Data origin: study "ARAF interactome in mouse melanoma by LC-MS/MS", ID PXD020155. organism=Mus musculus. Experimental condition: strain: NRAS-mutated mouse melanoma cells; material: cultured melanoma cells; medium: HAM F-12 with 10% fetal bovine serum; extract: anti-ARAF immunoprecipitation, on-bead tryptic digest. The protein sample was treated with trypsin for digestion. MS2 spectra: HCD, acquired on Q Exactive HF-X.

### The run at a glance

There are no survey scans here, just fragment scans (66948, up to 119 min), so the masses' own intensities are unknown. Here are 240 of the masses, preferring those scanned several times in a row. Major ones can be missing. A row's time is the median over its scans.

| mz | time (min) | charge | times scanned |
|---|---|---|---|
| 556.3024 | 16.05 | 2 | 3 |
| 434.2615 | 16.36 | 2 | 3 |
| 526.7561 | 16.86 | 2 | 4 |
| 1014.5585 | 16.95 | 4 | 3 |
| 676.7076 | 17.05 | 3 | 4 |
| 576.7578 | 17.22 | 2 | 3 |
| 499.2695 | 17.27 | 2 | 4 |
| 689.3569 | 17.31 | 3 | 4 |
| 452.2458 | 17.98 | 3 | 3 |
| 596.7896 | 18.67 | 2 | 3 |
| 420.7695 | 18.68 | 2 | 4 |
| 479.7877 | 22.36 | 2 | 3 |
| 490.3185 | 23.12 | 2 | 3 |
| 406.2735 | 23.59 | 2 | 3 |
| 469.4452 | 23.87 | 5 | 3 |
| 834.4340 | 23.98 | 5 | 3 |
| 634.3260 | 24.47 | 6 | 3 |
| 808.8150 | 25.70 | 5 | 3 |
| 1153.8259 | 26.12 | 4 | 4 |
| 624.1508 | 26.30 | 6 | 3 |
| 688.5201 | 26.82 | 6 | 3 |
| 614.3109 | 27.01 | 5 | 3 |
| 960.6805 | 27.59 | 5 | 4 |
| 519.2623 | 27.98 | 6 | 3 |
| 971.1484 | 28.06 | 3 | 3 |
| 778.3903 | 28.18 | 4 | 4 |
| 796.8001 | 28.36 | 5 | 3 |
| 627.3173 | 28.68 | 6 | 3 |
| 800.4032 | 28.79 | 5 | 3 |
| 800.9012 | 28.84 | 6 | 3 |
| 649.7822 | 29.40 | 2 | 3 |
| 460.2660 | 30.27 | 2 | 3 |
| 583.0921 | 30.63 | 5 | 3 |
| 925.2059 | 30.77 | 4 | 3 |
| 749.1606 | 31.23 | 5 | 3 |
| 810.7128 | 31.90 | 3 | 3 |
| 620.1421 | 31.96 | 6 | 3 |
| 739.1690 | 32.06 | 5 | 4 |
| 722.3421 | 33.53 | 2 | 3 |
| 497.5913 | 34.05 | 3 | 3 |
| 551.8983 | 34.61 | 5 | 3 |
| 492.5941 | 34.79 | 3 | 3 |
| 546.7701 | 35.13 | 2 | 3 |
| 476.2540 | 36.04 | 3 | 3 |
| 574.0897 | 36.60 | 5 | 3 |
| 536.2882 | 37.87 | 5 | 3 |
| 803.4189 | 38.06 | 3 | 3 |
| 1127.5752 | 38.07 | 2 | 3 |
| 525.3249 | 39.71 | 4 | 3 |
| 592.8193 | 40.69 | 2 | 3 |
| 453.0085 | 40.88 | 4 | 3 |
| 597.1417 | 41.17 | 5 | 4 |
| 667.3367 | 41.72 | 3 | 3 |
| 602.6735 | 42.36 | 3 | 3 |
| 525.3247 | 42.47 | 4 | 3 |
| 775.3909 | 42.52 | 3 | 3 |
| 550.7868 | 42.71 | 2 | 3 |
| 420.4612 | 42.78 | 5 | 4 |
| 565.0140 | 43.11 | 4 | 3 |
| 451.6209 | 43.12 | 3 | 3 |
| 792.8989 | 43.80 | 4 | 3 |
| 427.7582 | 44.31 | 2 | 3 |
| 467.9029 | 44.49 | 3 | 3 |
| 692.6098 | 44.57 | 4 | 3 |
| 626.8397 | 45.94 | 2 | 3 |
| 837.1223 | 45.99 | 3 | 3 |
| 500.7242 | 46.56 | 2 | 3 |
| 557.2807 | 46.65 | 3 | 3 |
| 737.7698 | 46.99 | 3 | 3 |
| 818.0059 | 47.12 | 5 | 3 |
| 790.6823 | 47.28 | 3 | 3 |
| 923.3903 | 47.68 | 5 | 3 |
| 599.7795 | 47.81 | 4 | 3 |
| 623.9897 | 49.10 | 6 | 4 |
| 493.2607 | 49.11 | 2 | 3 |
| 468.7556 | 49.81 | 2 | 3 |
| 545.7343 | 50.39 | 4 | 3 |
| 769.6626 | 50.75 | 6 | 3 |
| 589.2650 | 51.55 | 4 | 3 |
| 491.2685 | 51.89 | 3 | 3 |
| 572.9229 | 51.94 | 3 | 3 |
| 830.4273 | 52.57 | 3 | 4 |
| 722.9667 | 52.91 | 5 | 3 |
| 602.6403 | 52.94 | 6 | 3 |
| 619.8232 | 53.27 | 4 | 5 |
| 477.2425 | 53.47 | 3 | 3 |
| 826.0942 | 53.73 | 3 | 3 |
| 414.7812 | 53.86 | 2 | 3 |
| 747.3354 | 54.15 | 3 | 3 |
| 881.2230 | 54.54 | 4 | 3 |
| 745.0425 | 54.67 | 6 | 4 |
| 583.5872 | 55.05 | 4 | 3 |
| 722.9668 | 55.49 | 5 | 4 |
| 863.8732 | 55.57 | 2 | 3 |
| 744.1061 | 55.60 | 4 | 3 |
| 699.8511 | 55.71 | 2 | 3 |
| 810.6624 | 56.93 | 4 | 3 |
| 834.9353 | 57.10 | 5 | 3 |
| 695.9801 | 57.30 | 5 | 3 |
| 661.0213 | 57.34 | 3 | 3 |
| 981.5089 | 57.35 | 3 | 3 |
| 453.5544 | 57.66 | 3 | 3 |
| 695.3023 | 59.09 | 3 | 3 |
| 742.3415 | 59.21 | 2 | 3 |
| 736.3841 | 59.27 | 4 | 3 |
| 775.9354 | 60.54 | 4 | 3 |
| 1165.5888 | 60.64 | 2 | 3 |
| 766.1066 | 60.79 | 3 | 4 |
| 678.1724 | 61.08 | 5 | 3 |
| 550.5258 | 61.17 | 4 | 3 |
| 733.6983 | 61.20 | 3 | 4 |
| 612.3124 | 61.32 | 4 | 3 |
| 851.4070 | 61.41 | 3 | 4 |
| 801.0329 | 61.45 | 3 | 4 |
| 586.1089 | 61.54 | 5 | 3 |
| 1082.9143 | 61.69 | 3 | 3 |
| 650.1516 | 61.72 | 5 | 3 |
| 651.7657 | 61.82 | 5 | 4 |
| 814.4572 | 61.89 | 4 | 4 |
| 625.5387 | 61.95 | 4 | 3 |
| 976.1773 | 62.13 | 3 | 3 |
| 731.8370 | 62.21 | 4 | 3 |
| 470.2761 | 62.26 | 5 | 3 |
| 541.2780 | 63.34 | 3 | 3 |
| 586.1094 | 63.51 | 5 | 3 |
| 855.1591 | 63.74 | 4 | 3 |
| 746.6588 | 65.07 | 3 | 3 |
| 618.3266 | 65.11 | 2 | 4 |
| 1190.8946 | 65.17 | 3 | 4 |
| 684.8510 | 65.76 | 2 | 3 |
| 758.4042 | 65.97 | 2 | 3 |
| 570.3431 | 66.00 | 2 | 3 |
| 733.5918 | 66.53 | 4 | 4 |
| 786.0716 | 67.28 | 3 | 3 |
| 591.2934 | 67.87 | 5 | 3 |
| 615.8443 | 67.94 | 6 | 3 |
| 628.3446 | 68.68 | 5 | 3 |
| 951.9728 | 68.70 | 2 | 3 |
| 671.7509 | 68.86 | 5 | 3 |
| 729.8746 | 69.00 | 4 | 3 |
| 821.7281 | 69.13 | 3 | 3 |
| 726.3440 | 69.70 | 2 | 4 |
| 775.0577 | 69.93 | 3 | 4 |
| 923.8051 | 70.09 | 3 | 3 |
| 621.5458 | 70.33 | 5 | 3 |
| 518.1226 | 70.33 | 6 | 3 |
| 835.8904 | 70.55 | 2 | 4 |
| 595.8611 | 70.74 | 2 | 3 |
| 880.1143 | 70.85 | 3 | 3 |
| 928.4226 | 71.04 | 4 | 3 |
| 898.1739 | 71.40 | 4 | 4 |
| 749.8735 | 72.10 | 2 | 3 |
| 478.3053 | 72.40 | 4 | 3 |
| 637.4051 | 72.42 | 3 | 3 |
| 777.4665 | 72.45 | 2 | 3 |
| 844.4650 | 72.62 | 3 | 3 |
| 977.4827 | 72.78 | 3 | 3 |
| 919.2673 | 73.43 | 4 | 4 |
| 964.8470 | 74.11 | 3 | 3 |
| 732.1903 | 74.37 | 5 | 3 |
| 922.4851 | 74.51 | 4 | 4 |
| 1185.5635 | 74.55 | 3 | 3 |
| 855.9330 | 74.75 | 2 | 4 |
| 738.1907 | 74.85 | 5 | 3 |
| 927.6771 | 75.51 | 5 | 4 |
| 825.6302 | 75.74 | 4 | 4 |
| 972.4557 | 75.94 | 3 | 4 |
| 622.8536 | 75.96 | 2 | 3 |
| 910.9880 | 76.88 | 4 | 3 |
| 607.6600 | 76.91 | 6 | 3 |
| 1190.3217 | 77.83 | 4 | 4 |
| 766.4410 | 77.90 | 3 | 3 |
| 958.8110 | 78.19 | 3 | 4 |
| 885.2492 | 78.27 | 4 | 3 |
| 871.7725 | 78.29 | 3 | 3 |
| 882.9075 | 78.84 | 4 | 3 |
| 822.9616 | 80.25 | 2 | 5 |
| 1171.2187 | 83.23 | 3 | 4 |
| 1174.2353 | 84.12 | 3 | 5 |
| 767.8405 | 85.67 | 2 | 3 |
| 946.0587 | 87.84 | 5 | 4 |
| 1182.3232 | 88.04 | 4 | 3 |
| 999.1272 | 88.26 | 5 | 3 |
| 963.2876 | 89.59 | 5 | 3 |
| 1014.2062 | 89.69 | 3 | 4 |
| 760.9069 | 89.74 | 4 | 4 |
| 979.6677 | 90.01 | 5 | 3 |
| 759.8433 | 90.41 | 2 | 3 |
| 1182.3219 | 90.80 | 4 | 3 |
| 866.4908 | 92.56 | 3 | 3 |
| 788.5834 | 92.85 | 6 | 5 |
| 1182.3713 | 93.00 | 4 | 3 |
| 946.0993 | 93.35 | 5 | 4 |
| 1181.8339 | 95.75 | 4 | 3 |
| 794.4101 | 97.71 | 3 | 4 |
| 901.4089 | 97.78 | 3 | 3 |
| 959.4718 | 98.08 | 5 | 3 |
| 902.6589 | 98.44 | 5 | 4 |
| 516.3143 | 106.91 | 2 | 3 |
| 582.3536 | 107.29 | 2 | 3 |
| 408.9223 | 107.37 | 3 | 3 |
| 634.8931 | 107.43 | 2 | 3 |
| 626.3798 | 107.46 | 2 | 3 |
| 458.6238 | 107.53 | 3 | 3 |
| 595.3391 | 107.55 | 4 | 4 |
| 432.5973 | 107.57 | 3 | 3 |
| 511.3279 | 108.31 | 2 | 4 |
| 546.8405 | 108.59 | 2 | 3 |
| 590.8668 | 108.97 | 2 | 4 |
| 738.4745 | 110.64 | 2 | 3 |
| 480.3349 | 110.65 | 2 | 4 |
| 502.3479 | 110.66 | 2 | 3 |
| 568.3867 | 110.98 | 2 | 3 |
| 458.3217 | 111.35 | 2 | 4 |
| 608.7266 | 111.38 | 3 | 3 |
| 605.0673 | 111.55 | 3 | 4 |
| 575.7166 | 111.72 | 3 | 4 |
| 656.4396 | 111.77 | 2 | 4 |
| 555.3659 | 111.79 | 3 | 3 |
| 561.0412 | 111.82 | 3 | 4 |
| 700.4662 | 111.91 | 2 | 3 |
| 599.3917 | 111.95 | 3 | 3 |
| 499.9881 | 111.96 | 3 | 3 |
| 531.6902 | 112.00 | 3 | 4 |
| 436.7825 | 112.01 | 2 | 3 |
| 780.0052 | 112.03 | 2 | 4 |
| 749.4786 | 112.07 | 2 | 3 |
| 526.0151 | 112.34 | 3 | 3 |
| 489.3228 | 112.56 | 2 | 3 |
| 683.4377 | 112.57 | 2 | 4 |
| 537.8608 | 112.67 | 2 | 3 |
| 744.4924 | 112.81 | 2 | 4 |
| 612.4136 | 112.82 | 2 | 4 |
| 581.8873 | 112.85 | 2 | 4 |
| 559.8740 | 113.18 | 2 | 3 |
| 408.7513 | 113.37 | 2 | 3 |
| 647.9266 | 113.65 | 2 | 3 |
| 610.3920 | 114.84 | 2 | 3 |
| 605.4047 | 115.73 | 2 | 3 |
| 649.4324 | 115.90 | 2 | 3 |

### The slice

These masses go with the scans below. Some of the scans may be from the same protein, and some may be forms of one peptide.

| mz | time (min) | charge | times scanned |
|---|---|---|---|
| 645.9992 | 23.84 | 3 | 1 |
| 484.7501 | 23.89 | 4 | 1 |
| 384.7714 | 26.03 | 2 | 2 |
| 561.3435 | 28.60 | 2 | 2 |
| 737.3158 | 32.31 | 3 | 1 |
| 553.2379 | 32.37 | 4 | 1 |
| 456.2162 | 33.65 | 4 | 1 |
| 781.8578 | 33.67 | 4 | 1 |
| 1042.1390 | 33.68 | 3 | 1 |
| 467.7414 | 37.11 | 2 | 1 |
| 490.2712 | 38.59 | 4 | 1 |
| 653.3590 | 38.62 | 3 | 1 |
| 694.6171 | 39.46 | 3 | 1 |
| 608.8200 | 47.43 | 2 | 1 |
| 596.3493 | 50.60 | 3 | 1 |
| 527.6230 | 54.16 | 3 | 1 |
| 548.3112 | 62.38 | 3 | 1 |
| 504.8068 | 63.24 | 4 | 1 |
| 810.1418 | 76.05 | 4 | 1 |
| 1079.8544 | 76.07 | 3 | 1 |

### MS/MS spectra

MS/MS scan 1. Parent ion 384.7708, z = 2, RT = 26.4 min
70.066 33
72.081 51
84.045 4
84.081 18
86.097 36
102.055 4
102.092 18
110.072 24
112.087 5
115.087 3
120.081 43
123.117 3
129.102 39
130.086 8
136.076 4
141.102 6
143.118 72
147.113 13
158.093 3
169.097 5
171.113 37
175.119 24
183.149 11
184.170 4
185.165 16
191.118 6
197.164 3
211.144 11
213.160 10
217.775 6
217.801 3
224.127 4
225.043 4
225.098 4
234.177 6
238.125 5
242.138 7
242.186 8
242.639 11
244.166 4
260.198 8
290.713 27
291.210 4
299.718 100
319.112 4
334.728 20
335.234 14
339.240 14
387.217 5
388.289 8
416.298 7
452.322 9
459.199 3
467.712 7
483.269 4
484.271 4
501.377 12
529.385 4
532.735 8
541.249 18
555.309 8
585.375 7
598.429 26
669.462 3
Peptide: VAPLKIK
Estimated probability: 0.95
From: Chromodomain-helicase-DNA-binding protein 4 (Chd4, Q6PDQ2)
Fragment assignments: y5 2+ (299.72), a2 (143.12), immonium V (72.08), y1-H2O (129.10), b2 (171.11), immonium L/I (86.10), immonium P (70.07), y5 (598.43), immonium K-NH3 (84.08), y6 2+ (335.23), int. PLK (339.24), y1 (147.11), y4 (501.38), int. PL-CO (183.15), int. PL (211.14), int. PLKI (452.32), y2 (260.20), y1-NH3 (130.09), y2-H2O (242.19), y3 (388.29), int. AP-CO (141.10), int. AP (169.10), y5-NH3 2+ (291.21), y6 (669.46)

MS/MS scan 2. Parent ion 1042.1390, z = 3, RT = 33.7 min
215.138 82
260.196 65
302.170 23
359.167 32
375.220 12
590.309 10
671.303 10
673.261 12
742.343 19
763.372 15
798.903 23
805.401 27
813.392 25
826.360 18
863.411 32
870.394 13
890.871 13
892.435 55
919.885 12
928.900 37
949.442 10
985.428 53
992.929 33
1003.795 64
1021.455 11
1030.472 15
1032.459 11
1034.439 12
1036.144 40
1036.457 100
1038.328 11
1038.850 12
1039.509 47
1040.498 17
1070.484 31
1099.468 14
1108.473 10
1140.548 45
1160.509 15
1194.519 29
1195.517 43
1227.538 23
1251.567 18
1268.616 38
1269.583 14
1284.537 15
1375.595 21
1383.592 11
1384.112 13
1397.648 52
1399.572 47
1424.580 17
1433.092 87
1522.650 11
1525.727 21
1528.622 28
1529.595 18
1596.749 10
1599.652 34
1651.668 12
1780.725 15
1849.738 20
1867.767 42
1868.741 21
Peptide: DSRPSQAAGDNQGDEAKEQTFSGGTSQDIK
Estimated probability: 0.99
From: Thyroid hormone receptor-associated protein 3 (Thrap3, Q569Z6)
Fragment assignments: prec-NH3 3+ (1036.46), b28 2+ (1433.09), y2 (260.20), y29 3+ (1003.80), y9 (892.44), b10 (985.43), y13 (1397.65), y10 (1039.51), b14 (1399.57), y11 (1140.55), prec-H2O 3+ (1036.14), y12 (1268.62), b18 2+ (928.90), b16 (1599.65), b19 2+ (992.93), y16 2+ (863.41), b3 (359.17), y20 2+ (1070.48), b15 (1528.62), y8 (805.40), b8 (813.39), b12 (1227.54), y15 2+ (798.90), b27 2+ (1375.60), y14 (1525.73), b7 (742.34), y12-NH3 (1251.57), b28-NH3 2+ (1424.58), b22 2+ (1160.51), b13 (1284.54), y14 2+ (763.37), b11 (1099.47), b9 (870.39), b20-H2O 2+ (1034.44), y3 (375.22), b18-H2O 2+ (919.89), b21-NH3 2+ (1108.47), b6 (671.30), y18 2+ (949.44), y5 (590.31)

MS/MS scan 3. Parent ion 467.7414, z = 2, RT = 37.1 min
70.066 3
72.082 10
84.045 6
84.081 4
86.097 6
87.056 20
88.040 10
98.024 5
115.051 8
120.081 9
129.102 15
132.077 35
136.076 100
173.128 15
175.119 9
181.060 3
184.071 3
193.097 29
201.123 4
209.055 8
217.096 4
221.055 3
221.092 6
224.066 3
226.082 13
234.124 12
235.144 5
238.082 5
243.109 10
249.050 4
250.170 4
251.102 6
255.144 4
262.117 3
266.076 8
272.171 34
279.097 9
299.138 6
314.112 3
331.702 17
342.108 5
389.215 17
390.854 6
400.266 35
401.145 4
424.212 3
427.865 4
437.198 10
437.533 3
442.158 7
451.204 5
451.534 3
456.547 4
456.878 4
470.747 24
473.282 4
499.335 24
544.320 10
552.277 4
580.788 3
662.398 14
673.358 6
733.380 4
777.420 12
Peptide: NFEALNAR
Estimated probability: 0.90
From: Chromodomain-helicase-DNA-binding protein 4 (Chd4, Q6PDQ2)
Fragment assignments: a1 (87.06), a2 (234.12), y5 (544.32), y1 (175.12), immonium F (120.08), immonium L/I (86.10), y6 (673.36), immonium E-H2O (84.05), y4 (473.28), b2 (262.12)
Looks chimeric with: NQGYYDYVKPR, charge 3, m/z 468.23; its peaks: b2 (243.11), y2 (272.17), y3 (400.27), y4 (499.34), y5 (662.40), y6 (777.42)

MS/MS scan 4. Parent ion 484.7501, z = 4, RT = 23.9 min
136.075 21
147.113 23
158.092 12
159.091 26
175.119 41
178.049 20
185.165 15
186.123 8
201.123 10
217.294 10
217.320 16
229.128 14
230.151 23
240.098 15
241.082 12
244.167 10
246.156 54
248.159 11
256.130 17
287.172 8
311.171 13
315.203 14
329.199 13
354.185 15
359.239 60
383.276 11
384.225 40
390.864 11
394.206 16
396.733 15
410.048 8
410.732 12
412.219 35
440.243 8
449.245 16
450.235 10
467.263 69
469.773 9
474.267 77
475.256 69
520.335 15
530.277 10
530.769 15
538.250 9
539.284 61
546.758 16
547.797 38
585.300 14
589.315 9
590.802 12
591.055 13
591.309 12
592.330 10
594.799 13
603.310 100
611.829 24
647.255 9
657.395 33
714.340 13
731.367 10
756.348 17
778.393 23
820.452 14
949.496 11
Peptide: LLRHHYEQQQEDLAR
Estimated probability: 0.99
From: Chromodomain-helicase-DNA-binding protein 4 (Chd4, Q6PDQ2) (or a close relative)
Fragment assignments: y5 (603.31), y4 (474.27), b7 2+ (475.26), b8 2+ (539.28), y3 (359.24), y2 (246.16), y1 (175.12), b5 (657.40), immonium Y (136.08), b8-NH3 2+ (530.77), b4 (520.34), y5-H2O (585.30), y2-NH3 (229.13), b6 (820.45), b5 2+ (329.20), y6-NH3 (714.34), b9-NH3 2+ (594.80), b6 2+ (410.73), y1-NH3 (158.09), b7 (949.50), b3 (383.28), b8-H2O 2+ (530.28), y6 (731.37)

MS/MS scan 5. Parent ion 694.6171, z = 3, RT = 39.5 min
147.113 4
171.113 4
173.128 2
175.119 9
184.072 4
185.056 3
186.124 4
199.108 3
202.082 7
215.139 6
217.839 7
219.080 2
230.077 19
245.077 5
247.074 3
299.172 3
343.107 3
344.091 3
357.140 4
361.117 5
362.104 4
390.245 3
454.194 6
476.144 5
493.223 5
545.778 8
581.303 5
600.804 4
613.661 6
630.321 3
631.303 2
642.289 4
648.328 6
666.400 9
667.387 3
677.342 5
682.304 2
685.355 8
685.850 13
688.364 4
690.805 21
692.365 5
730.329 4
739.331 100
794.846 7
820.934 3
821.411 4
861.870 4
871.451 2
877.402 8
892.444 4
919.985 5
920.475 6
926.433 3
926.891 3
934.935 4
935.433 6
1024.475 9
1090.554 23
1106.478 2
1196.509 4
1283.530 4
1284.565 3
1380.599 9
Peptide: NDMDEPPSGDFGGDEEKSR
Estimated probability: 0.99
From: Chromodomain-helicase-DNA-binding protein 4 (Chd4, Q6PDQ2)
Fragment assignments: y14 2+ (739.33), y13 2+ (690.81), b2 (230.08), y9 (1024.48), y13 (1380.60), y1 (175.12), y8 (877.40), y15-H2O 2+ (794.85), a2 (202.08), y5 (648.33), int. PPSGD (454.19), b4 (476.14), b3 (361.12), int. DE (245.08), int. PSGD (357.14), y14-H2O 2+ (730.33), y11 (1196.51), int. DMD (362.10), int. DM (247.07), y5-H2O (630.32), b3-NH3 (344.09), y17 2+ (926.89), y3 (390.25), b3-H2O (343.11), int. DM-CO (219.08), y5-NH3 (631.30)

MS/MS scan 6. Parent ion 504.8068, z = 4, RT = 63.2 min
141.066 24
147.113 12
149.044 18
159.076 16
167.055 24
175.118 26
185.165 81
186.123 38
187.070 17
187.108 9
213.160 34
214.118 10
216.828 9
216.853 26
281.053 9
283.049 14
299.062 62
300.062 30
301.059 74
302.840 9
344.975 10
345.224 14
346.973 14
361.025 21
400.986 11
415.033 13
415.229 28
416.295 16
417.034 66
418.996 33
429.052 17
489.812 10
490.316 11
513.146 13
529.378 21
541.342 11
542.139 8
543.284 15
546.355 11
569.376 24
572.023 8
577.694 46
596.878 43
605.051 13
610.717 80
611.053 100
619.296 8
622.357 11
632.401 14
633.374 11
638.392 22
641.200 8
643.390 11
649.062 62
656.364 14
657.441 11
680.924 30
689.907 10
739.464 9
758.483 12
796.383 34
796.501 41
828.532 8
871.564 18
Peptide: ADVTRLPATIARIPPVAVR
Estimated probability: 0.99
From: Chromodomain-helicase-DNA-binding protein 4 (Chd4, Q6PDQ2)
Fragment assignments: y17 3+ 13C (611.05), y17 3+ (610.72), y18 3+ (649.06), y16 3+ (577.69), y11 2+ (596.88), y13 2+ (680.92), y1 (175.12), y6 (638.39), b2 (187.07), a2 (159.08), b5 (543.28), y12 2+ (632.40), y3 (345.22), b6 (656.36), b12 2+ (633.37), y9 2+ 13C (490.32), y5 (541.34), y10 2+ (546.36), b13 2+ (689.91), y9 2+ (489.81)

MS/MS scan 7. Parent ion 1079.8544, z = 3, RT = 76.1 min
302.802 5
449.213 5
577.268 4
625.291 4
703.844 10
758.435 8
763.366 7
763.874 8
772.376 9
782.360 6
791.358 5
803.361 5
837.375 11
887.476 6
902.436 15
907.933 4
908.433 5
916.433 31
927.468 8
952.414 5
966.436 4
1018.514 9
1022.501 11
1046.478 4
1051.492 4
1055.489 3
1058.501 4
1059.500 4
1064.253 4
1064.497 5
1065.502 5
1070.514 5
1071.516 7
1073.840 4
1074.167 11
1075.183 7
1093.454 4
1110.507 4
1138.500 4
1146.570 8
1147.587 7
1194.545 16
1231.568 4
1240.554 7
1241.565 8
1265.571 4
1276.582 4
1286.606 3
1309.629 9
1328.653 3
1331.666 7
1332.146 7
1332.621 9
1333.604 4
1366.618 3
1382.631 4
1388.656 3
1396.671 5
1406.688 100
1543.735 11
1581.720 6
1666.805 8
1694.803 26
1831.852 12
Peptide: YERQPEYLDATGGTLHPYQMEGLNWLR
Estimated probability: 0.99
From: Chromodomain-helicase-DNA-binding protein 4 (Chd4, Q6PDQ2)
Fragment assignments: y11 (1406.69), b16 2+ (916.43), b15 (1694.80), b9 (1194.55), b16 (1831.85), prec-NH3 3+ (1074.17), y18 2+ (1022.50), y12 (1543.74), y11 2+ (703.84), y12 2+ (772.38), y8 (1018.51), y10 (1309.63), a15 (1666.81), y9 (1146.57), y12-NH3 2+ (763.87), y6 (758.44), y16-H2O 2+ (927.47), y19-NH3 2+ (1071.52), y12-H2O 2+ (763.37), b21 2+ (1240.55), b14 (1581.72), b14-H2O 2+ (782.36), y7 (887.48), b16-NH3 2+ 13C (908.43), b6 (803.36), b14 2+ (791.36), b3 (449.21), b4 (577.27), b10 (1265.57), b19 2+ (1110.51), prec-H2O 3+ (1073.84), b21-H2O 2+ (1231.57), b7 (966.44), b18 2+ (1046.48), b24 2+ (1382.63), b16-NH3 2+ (907.93), b11 (1366.62), y11-H2O (1388.66)

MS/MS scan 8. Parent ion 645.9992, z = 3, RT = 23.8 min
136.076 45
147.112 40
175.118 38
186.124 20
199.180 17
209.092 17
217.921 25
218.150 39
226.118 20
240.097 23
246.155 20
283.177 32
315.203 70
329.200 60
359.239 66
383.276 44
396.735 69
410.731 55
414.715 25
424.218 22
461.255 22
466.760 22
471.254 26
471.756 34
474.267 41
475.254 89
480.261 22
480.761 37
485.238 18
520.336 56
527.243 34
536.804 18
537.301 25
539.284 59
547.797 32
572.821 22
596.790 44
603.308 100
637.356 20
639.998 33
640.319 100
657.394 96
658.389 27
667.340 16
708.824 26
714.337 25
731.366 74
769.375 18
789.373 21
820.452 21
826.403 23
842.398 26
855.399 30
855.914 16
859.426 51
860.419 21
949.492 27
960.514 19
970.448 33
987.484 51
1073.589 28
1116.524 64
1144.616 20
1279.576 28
The same neutral mass as scan 4, at another charge and at about the same time. Shared peaks include that scan's b7 2+, b8 2+, y1, y2, y3, y4, y5 and y6.
Peptide: LLRHHYEQQQEDLAR
Estimated probability: 0.99
From: Chromodomain-helicase-DNA-binding protein 4 (Chd4, Q6PDQ2) (or a close relative)
Fragment assignments: y5 (603.31), prec-NH3 3+ (640.32), b5 (657.39), b7 2+ (475.25), y6 (731.37), y3 (359.24), y9 (1116.52), b5 2+ (329.20), b8 2+ (539.28), b4 (520.34), b6 2+ (410.73), y8 (987.48), y7 (859.43), immonium Y (136.08), b3 (383.28), y4 (474.27), y1 (175.12), prec-H2O 3+ (640.00), y8-NH3 (970.45), y13 2+ (855.40), y10 (1279.58), b7 (949.49), y7-NH3 (842.40), y11 2+ (708.82), y6-NH3 (714.34), b6 (820.45), b12 2+ (789.37), y2 (246.16), y8-H2O 2+ (485.24), a2 (199.18), b10 2+ (667.34)

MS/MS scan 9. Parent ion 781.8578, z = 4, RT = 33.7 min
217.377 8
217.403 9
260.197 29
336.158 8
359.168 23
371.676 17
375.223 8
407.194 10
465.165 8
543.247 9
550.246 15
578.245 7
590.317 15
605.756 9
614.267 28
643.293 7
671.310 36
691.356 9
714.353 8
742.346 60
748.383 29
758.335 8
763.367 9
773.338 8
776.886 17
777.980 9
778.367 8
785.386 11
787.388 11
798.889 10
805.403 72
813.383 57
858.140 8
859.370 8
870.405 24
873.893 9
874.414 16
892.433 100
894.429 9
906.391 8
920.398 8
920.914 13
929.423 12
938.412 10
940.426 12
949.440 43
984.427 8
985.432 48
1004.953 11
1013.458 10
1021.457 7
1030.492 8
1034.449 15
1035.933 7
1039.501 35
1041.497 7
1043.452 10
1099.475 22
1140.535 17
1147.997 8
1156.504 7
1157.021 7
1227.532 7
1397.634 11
The same neutral mass as scan 2, in a different charge state and at about the same time. The peaks in common include that scan's y5, y8, y9, y10, y13, y14 2+, y15 2+ and y18 2+.
Peptide: DSRPSQAAGDNQGDEAKEQTFSGGTSQDIK
Estimated probability: 0.99
From: Thyroid hormone receptor-associated protein 3 (Thrap3, Q569Z6)
Fragment assignments: y9 (892.43), y8 (805.40), b7 (742.35), b8 (813.38), b10 (985.43), y18 2+ (949.44), b6 (671.31), y10 (1039.50), y7 (748.38), y2 (260.20), b12 2+ (614.27), b9 (870.41), b3 (359.17), b11 (1099.48), b7 2+ (371.68), y9-H2O (874.41), y5 (590.32), b20-H2O 2+ (1034.45), b11 2+ (550.25), y18-H2O 2+ (940.43), y13 (1397.63), y8-H2O (787.39), a8 (785.39), y19-NH3 2+ (1004.95), y15 2+ (798.89), b8 2+ (407.19), b20 2+ (1043.45), y19 2+ (1013.46), b12-NH3 2+ (605.76), b5 (543.25), y14 2+ (763.37), y6 (691.36), a7 (714.35), y22-NH3 2+ (1148.00), b19-NH3 2+ (984.43), b18-NH3 2+ (920.40), b6 2+ (336.16), y3 (375.22), y22 2+ (1156.50), b12 (1227.53)

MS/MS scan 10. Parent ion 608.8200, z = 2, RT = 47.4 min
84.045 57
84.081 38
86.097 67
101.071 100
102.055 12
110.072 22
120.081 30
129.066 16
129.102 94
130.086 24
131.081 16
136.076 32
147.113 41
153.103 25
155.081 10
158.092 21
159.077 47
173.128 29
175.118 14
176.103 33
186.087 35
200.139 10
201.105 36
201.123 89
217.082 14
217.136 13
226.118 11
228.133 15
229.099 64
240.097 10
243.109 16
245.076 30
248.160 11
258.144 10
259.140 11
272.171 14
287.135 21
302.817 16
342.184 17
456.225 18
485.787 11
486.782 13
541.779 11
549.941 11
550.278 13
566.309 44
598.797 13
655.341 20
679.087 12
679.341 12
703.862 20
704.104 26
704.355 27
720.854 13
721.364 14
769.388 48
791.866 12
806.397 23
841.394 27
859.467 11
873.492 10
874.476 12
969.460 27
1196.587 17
Peptide: DELWRIQEK
Estimated probability: 0.90
From: Ribosomal oxygenase 2 (Riox2, Q8CD15)
Fragment assignments: immonium Q (101.07), y1-H2O (129.10), immonium L/I (86.10), immonium E-H2O (84.05), y1 (147.11), immonium K-NH3 (84.08), b2 (245.08), y1-NH3 (130.09), a2 (217.08), y7 2+ (486.78), immonium E (102.06), y6 (859.47), y2-H2O (258.14)
Looks chimeric with: TGQPMINLYTDRETGK, charge 3, m/z 608.64; its peaks: b2 (159.08), b3 (287.14), y7 (806.40), y8 (969.46), y10 (1196.59)

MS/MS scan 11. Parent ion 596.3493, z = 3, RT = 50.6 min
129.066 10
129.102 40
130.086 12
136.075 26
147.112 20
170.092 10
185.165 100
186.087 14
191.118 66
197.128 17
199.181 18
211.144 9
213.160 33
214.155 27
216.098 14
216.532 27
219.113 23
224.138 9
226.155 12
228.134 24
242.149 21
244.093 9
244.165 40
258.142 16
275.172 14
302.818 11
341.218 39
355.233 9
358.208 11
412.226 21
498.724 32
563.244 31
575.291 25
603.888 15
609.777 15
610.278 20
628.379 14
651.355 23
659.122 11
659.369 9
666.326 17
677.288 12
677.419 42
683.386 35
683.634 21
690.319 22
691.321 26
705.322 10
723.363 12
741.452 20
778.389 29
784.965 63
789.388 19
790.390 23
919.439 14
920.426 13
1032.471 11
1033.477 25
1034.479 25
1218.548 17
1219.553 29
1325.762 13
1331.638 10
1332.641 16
Peptide: AFSQFVRPLIAAKNPK
Estimated probability: 0.99
From: Chromodomain-helicase-DNA-binding protein 4 (Chd4, Q6PDQ2)
Fragment assignments: a2 (191.12), y14 2+ (784.97), y12 2+ (677.42), y1-H2O (129.10), y2 (244.17), b2 (219.11), y1 (147.11), y11 2+ (603.89), y6 (628.38), y2-H2O (226.16), y1-NH3 (130.09), y3 (358.21)
Looks chimeric with: IVQLLGQNEVDYHQK, charge 3, m/z 595.32; its peaks: b2 (213.16), y2 (275.17), b3 (341.22), y3 (412.23), y4 (575.29), y5 (690.32), y6 (789.39), y8 (1032.47)

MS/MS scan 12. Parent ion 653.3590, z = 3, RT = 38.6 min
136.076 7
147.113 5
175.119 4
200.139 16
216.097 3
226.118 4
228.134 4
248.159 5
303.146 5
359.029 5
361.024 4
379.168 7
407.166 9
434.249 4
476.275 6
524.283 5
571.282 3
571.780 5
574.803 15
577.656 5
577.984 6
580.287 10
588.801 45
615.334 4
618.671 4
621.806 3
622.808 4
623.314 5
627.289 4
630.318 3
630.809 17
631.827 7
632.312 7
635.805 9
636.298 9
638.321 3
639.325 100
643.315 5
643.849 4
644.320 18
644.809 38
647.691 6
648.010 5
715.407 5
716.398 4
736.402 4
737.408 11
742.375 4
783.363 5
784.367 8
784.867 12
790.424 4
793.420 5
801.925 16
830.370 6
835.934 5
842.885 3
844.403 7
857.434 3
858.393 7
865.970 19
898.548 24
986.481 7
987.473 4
Peptide: NLKEGGHRVLIFSQMTK
Estimated probability: 0.90
From: Chromodomain-helicase-DNA-binding protein 4 (Chd4, Q6PDQ2)
Fragment assignments: y15 2+ (865.97), y14 2+ (801.93), a2 (200.14), y13 2+ (737.41), y1 (147.11), y2 (248.16), b5-H2O (524.28), b2 (228.13)

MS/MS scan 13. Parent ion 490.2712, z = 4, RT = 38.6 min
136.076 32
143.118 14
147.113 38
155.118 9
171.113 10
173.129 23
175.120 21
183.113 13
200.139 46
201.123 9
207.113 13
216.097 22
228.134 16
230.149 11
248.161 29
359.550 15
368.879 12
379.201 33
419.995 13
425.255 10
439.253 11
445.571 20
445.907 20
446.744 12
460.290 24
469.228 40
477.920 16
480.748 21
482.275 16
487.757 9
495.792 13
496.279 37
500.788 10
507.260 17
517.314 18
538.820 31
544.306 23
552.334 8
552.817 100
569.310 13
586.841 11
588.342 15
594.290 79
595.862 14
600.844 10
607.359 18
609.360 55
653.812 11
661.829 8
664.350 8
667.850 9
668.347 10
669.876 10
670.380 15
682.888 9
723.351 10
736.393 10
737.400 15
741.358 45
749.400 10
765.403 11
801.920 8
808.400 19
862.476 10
The same neutral mass as scan 12, at another charge and at about the same time. Recurring here: scan 12's b2, y1, y2, y13 2+ and y14 2+.
Peptide: NLKEGGHRVLIFSQMTK
Estimated probability: 0.99
From: Chromodomain-helicase-DNA-binding protein 4 (Chd4, Q6PDQ2)
Fragment assignments: b10 2+ (552.82), y5 (594.29), b11 2+ (609.36), a2 (200.14), y6 (741.36), y1 (147.11), b9 2+ (496.28), y3 (379.20), y2 (248.16), b10-NH3 2+ (544.31), int. SQ (216.10), y4 (507.26), b2 (228.13), y13 2+ (737.40), b10 3+ (368.88), b8 2+ (446.74), y2-H2O (230.15), y6-H2O (723.35), b11-NH3 2+ (600.84), b9-NH3 2+ (487.76), b12 2+ (682.89), y14 2+ (801.92)

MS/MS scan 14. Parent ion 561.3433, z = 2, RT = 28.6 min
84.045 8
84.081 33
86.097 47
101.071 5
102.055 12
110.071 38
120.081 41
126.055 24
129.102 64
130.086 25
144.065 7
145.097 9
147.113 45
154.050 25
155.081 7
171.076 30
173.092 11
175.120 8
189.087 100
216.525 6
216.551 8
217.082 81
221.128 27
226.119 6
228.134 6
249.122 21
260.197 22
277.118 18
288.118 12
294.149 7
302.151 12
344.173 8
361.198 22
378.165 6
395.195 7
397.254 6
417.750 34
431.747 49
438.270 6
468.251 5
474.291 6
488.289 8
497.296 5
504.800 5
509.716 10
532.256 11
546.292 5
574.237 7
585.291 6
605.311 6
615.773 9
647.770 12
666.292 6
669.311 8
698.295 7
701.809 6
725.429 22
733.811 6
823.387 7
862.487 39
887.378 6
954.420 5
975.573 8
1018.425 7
Peptide: INVRIEHIK
Estimated probability: 0.99
From: Large ribosomal subunit protein eL21 (Rpl21, O09167)
Fragment assignments: y1-H2O (129.10), b7 2+ (431.75), immonium L/I (86.10), y1 (147.11), b7 (862.49), immonium H (110.07), immonium K-NH3 (84.08), y1-NH3 (130.09), b6 (725.43), y2 (260.20), immonium E (102.06), immonium E-H2O (84.05), b8 2+ (488.29), b8 (975.57), y3 (397.25), b2 (228.13), y8 2+ (504.80)
Looks chimeric with: SEATFEMSMHHTM[Oxidation]K, charge 3, m/z 561.57; its peaks: b2 (217.08), b3 (288.12), y2 (294.15), y3 (395.20), y4 (532.26), y5 (669.31), y8 (1018.43)

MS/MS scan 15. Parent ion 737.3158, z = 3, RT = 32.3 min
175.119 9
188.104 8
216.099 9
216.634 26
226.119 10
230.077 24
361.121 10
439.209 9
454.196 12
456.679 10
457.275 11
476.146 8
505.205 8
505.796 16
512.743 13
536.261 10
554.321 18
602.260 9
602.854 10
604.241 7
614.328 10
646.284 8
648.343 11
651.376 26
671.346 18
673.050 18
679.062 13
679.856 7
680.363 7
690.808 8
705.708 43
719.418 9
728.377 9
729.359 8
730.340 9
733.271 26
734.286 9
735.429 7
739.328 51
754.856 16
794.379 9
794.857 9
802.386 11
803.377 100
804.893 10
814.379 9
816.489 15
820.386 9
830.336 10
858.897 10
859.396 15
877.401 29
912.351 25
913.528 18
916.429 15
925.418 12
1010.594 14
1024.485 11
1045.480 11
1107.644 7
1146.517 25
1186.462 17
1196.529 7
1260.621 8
Against scan 5, the neutral mass is about 128.10 Da heavier. Recurring here: scan 5's y1, y5, y8, y9, y11, y13 2+ and y14 2+. Shifted by that mass: scan 5's b4 to 604.24 (b5 here).
Peptide: KNDMDEPPSGDFGGDEEKSR
Estimated probability: 0.90
From: Chromodomain-helicase-DNA-binding protein 4 (Chd4, Q6PDQ2)
Fragment assignments: y14 2+ (739.33), y8 (877.40), b6 (733.27), int. GGD (230.08), b11 (1186.46), y8-H2O (859.40), y9 2+ (512.74), int. PPSGD (454.20), y5 (648.34), y9 (1024.49), int. NDM (361.12), b7 (830.34), b2-NH3 (226.12), y1 (175.12), y8 2+ (439.21), y14-H2O 2+ (730.34), y7 (820.39), y15-H2O 2+ (794.86), y13 2+ (690.81), int. NDMD (476.15), b5 (604.24), y11 (1196.53)

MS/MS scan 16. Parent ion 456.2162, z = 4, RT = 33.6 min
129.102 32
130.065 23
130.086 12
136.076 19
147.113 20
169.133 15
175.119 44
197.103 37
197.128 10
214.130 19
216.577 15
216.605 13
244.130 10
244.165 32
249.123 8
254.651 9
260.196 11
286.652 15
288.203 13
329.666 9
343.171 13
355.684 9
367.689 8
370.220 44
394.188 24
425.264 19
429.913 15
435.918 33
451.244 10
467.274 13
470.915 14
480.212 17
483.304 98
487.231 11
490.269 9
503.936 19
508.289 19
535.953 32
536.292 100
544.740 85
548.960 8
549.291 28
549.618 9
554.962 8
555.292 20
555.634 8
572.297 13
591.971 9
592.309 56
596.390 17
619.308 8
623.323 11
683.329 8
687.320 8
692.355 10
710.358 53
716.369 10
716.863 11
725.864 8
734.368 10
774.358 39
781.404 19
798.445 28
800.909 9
Peptide: RSREEEWDPEYTPK
Estimated probability: 0.90
From: Thyroid hormone receptor-associated protein 3 (Thrap3, Q569Z6)
Fragment assignments: b8 2+ (544.74), y1-H2O (129.10), y2 (244.17), b6 2+ (394.19), y1 (147.11), immonium Y (136.08), y1-NH3 (130.09), b7 2+ (487.23), y6-H2O (716.37), y6 (734.37), b5 2+ (329.67), y4-H2O (490.27), y6 2+ (367.69), y5-H2O (619.31)

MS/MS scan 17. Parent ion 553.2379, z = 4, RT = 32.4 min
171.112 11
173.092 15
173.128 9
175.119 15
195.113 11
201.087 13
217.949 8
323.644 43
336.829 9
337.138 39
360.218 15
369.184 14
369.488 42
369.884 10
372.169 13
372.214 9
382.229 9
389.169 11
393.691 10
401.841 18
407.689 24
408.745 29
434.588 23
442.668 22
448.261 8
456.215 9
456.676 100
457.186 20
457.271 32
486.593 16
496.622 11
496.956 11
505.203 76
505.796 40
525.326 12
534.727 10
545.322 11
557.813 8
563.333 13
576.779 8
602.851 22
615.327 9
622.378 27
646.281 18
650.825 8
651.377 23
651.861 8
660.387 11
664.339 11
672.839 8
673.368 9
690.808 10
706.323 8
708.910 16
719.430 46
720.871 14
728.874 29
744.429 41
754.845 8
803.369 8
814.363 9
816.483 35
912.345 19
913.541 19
Peptide: NDMDEPPSGDFGGDEEKSRK
Estimated probability: 0.60
Other candidates: none of these [0.40]
From: Chromodomain-helicase-DNA-binding protein 4 (Chd4, Q6PDQ2), if the peptide is right
Fragment assignments: y10 2+ (576.78), y13 2+ (706.32), y14 2+ (754.85), y15 2+ (803.37)

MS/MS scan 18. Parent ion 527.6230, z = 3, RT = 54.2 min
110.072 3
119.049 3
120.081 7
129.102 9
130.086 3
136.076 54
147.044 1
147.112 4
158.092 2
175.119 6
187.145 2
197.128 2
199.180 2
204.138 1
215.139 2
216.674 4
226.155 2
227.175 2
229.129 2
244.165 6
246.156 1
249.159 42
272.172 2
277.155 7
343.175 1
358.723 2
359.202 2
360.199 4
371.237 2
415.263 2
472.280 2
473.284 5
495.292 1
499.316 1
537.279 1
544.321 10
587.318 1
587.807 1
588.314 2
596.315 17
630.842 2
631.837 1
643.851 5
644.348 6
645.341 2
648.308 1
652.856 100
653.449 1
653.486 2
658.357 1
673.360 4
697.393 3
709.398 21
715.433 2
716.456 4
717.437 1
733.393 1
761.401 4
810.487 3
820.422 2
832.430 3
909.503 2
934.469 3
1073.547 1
Against scan 3, the neutral mass is about 646.38 Da heavier. Shared peaks include scan 3's y1, y4, y5 and y6.
Peptide: YILTRNFEALNAR
Estimated probability: 0.99
From: Chromodomain-helicase-DNA-binding protein 4 (Chd4, Q6PDQ2)
Fragment assignments: y11 2+ (652.86), immonium Y (136.08), a2 (249.16), y12 2+ (709.40), y10 2+ (596.32), y5 (544.32), b2 (277.16), immonium F (120.08), y1 (175.12), y11-NH3 2+ (644.35), y4 (473.28), y11-H2O 2+ (643.85), y3 (360.20), y6 (673.36), y8 (934.47), int. LTR (371.24), int. IL-CO (199.18), int. LT-H2O (197.13), int. LT-CO (187.15), y10-NH3 2+ 13C (588.31), int. LT (215.14), y1-NH3 (158.09), y2-NH3 (229.13), int. IL (227.18), y9-NH3 (1073.55), y10-NH3 2+ (587.81), y3-NH3 (343.18), y2 (246.16), y9-NH3 2+ (537.28)

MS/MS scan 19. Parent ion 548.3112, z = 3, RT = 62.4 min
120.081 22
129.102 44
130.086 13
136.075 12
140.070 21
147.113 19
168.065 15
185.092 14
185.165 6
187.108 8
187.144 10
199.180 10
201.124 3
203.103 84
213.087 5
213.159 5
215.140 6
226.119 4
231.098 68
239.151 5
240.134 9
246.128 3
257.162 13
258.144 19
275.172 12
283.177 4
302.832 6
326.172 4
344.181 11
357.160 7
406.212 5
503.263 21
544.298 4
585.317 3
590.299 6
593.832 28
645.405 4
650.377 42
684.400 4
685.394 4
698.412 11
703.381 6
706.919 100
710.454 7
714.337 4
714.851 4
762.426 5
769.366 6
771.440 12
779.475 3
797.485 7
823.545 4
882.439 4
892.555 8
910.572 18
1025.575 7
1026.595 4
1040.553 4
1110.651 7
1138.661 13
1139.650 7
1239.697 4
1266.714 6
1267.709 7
Peptide: TELIVRVELSPMQK
Estimated probability: 0.99
From: Chromodomain-helicase-DNA-binding protein 4 (Chd4, Q6PDQ2)
Fragment assignments: y12 2+ (706.92), a2 (203.10), b2 (231.10), y1-H2O (129.10), y11 2+ (650.38), y10 2+ (593.83), y4 (503.26), y2-NH3 (258.14), y1 (147.11), int. SP (185.09), y1-NH3 (130.09), y2-H2O (257.16), y2 (275.17), y13 2+ (771.44), b3 (344.18), y12-NH3 2+ (698.41), int. PMQ (357.16), y5 (590.30), y6 (703.38), int. IV-CO (185.17), b2-H2O (213.09), int. IV (213.16), y3 (406.21), b3-H2O (326.17), y9 2+ (544.30), y10-NH3 2+ (585.32), int. LS (201.12)

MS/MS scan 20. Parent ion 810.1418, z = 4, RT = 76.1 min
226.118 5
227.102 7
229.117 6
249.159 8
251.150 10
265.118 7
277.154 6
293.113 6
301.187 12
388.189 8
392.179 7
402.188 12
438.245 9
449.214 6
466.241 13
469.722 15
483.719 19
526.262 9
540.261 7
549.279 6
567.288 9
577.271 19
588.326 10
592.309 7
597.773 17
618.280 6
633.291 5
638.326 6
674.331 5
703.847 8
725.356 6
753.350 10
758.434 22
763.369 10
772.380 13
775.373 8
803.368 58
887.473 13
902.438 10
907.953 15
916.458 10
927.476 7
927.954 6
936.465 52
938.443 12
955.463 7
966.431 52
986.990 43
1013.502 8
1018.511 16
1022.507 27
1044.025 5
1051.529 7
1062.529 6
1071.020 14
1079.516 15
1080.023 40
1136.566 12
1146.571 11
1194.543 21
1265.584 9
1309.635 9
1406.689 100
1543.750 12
The same neutral mass as scan 7, in a different charge state and at about the same time. Recurring here: scan 7's y8, y9, y10, y11, y11 2+, y12, y12 2+ and y18 2+.
Peptide: YERQPEYLDATGGTLHPYQMEGLNWLR
Estimated probability: 0.99
From: Chromodomain-helicase-DNA-binding protein 4 (Chd4, Q6PDQ2)
Fragment assignments: y11 (1406.69), b6 (803.37), b7 (966.43), y16 2+ (936.47), y17 2+ (986.99), y19 2+ (1080.02), y18 2+ (1022.51), y6 (758.43), b9 (1194.54), b4 (577.27), b7 2+ (483.72), b9 2+ (597.77), y8 (1018.51), y15 2+ (907.95), b8 (1079.52), y19-H2O 2+ (1071.02), y7 (887.47), y12 2+ (772.38), y20 2+ (1136.57), b6 2+ (402.19), y12 (1543.75), y9 (1146.57), int. LH (251.15), y4 (588.33), y12-H2O 2+ (763.37), b10 (1265.58), y10 (1309.64), a6 (775.37), int. YL-CO (249.16), y11 2+ (703.85), y18-H2O 2+ (1013.50), int. PE (227.10), int. YLD (392.18), a2 (265.12), b8 2+ (540.26), a4 (549.28), b3 (449.21), b2 (293.11), y16-NH3 2+ (927.95), int. YL (277.15), int. LD (229.12), int. PEYLD (618.28), b5 (674.33), int. QP (226.12), b10 2+ (633.29)

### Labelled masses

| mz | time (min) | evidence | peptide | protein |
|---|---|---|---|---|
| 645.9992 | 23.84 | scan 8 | LLRHHYEQQQEDLAR | Chd4 (or a close relative) |
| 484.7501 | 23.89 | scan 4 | LLRHHYEQQQEDLAR | Chd4 (or a close relative) |
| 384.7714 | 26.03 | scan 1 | VAPLKIK | Chd4 |
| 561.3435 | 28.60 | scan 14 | INVRIEHIK | Rpl21 |
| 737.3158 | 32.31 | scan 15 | KNDMDEPPSGDFGGDEEKSR | Chd4 |
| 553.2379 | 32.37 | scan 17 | NDMDEPPSGDFGGDEEKSRK (uncertain) | Chd4, if the peptide is right |
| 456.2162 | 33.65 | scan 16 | RSREEEWDPEYTPK | Thrap3 |
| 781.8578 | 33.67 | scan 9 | DSRPSQAAGDNQGDEAKEQTFSGGTSQDIK | Thrap3 |
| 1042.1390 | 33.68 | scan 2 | DSRPSQAAGDNQGDEAKEQTFSGGTSQDIK | Thrap3 |
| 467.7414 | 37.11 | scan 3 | NFEALNAR | Chd4 |
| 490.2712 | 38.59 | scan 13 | NLKEGGHRVLIFSQMTK | Chd4 |
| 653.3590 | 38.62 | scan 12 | NLKEGGHRVLIFSQMTK | Chd4 |
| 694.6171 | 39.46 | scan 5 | NDMDEPPSGDFGGDEEKSR | Chd4 |
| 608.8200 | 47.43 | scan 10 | DELWRIQEK | Riox2 |
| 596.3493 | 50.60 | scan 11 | AFSQFVRPLIAAKNPK | Chd4 |
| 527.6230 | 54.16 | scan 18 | YILTRNFEALNAR | Chd4 |
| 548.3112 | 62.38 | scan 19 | TELIVRVELSPMQK | Chd4 |
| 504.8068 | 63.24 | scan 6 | ADVTRLPATIARIPPVAVR | Chd4 |
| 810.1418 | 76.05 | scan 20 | YERQPEYLDATGGTLHPYQMEGLNWLR | Chd4 |
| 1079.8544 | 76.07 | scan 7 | YERQPEYLDATGGTLHPYQMEGLNWLR | Chd4 |

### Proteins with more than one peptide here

- Scans 1, 3, 4, 5, 6, 7, 8, 11, 12, 13, 15, 18, 19 and 20: 11 peptides of Chromodomain-helicase-DNA-binding protein 4 (Chd4, Q6PDQ2). These scans cover residues 173-188, 284-290, 570-589, 705-731, 963-976, 981-993, 1054-1070, 1310-1324 and 1869-1887 of its 1915 residues. 1 of the peptides could also come from a close relative. Scan 17 may belong here too.
- Scans 2, 9 and 16: 2 peptides of Thyroid hormone receptor-associated protein 3 (Thrap3, Q569Z6). These scans cover residues 186-215 and 859-872 of its 951 residues.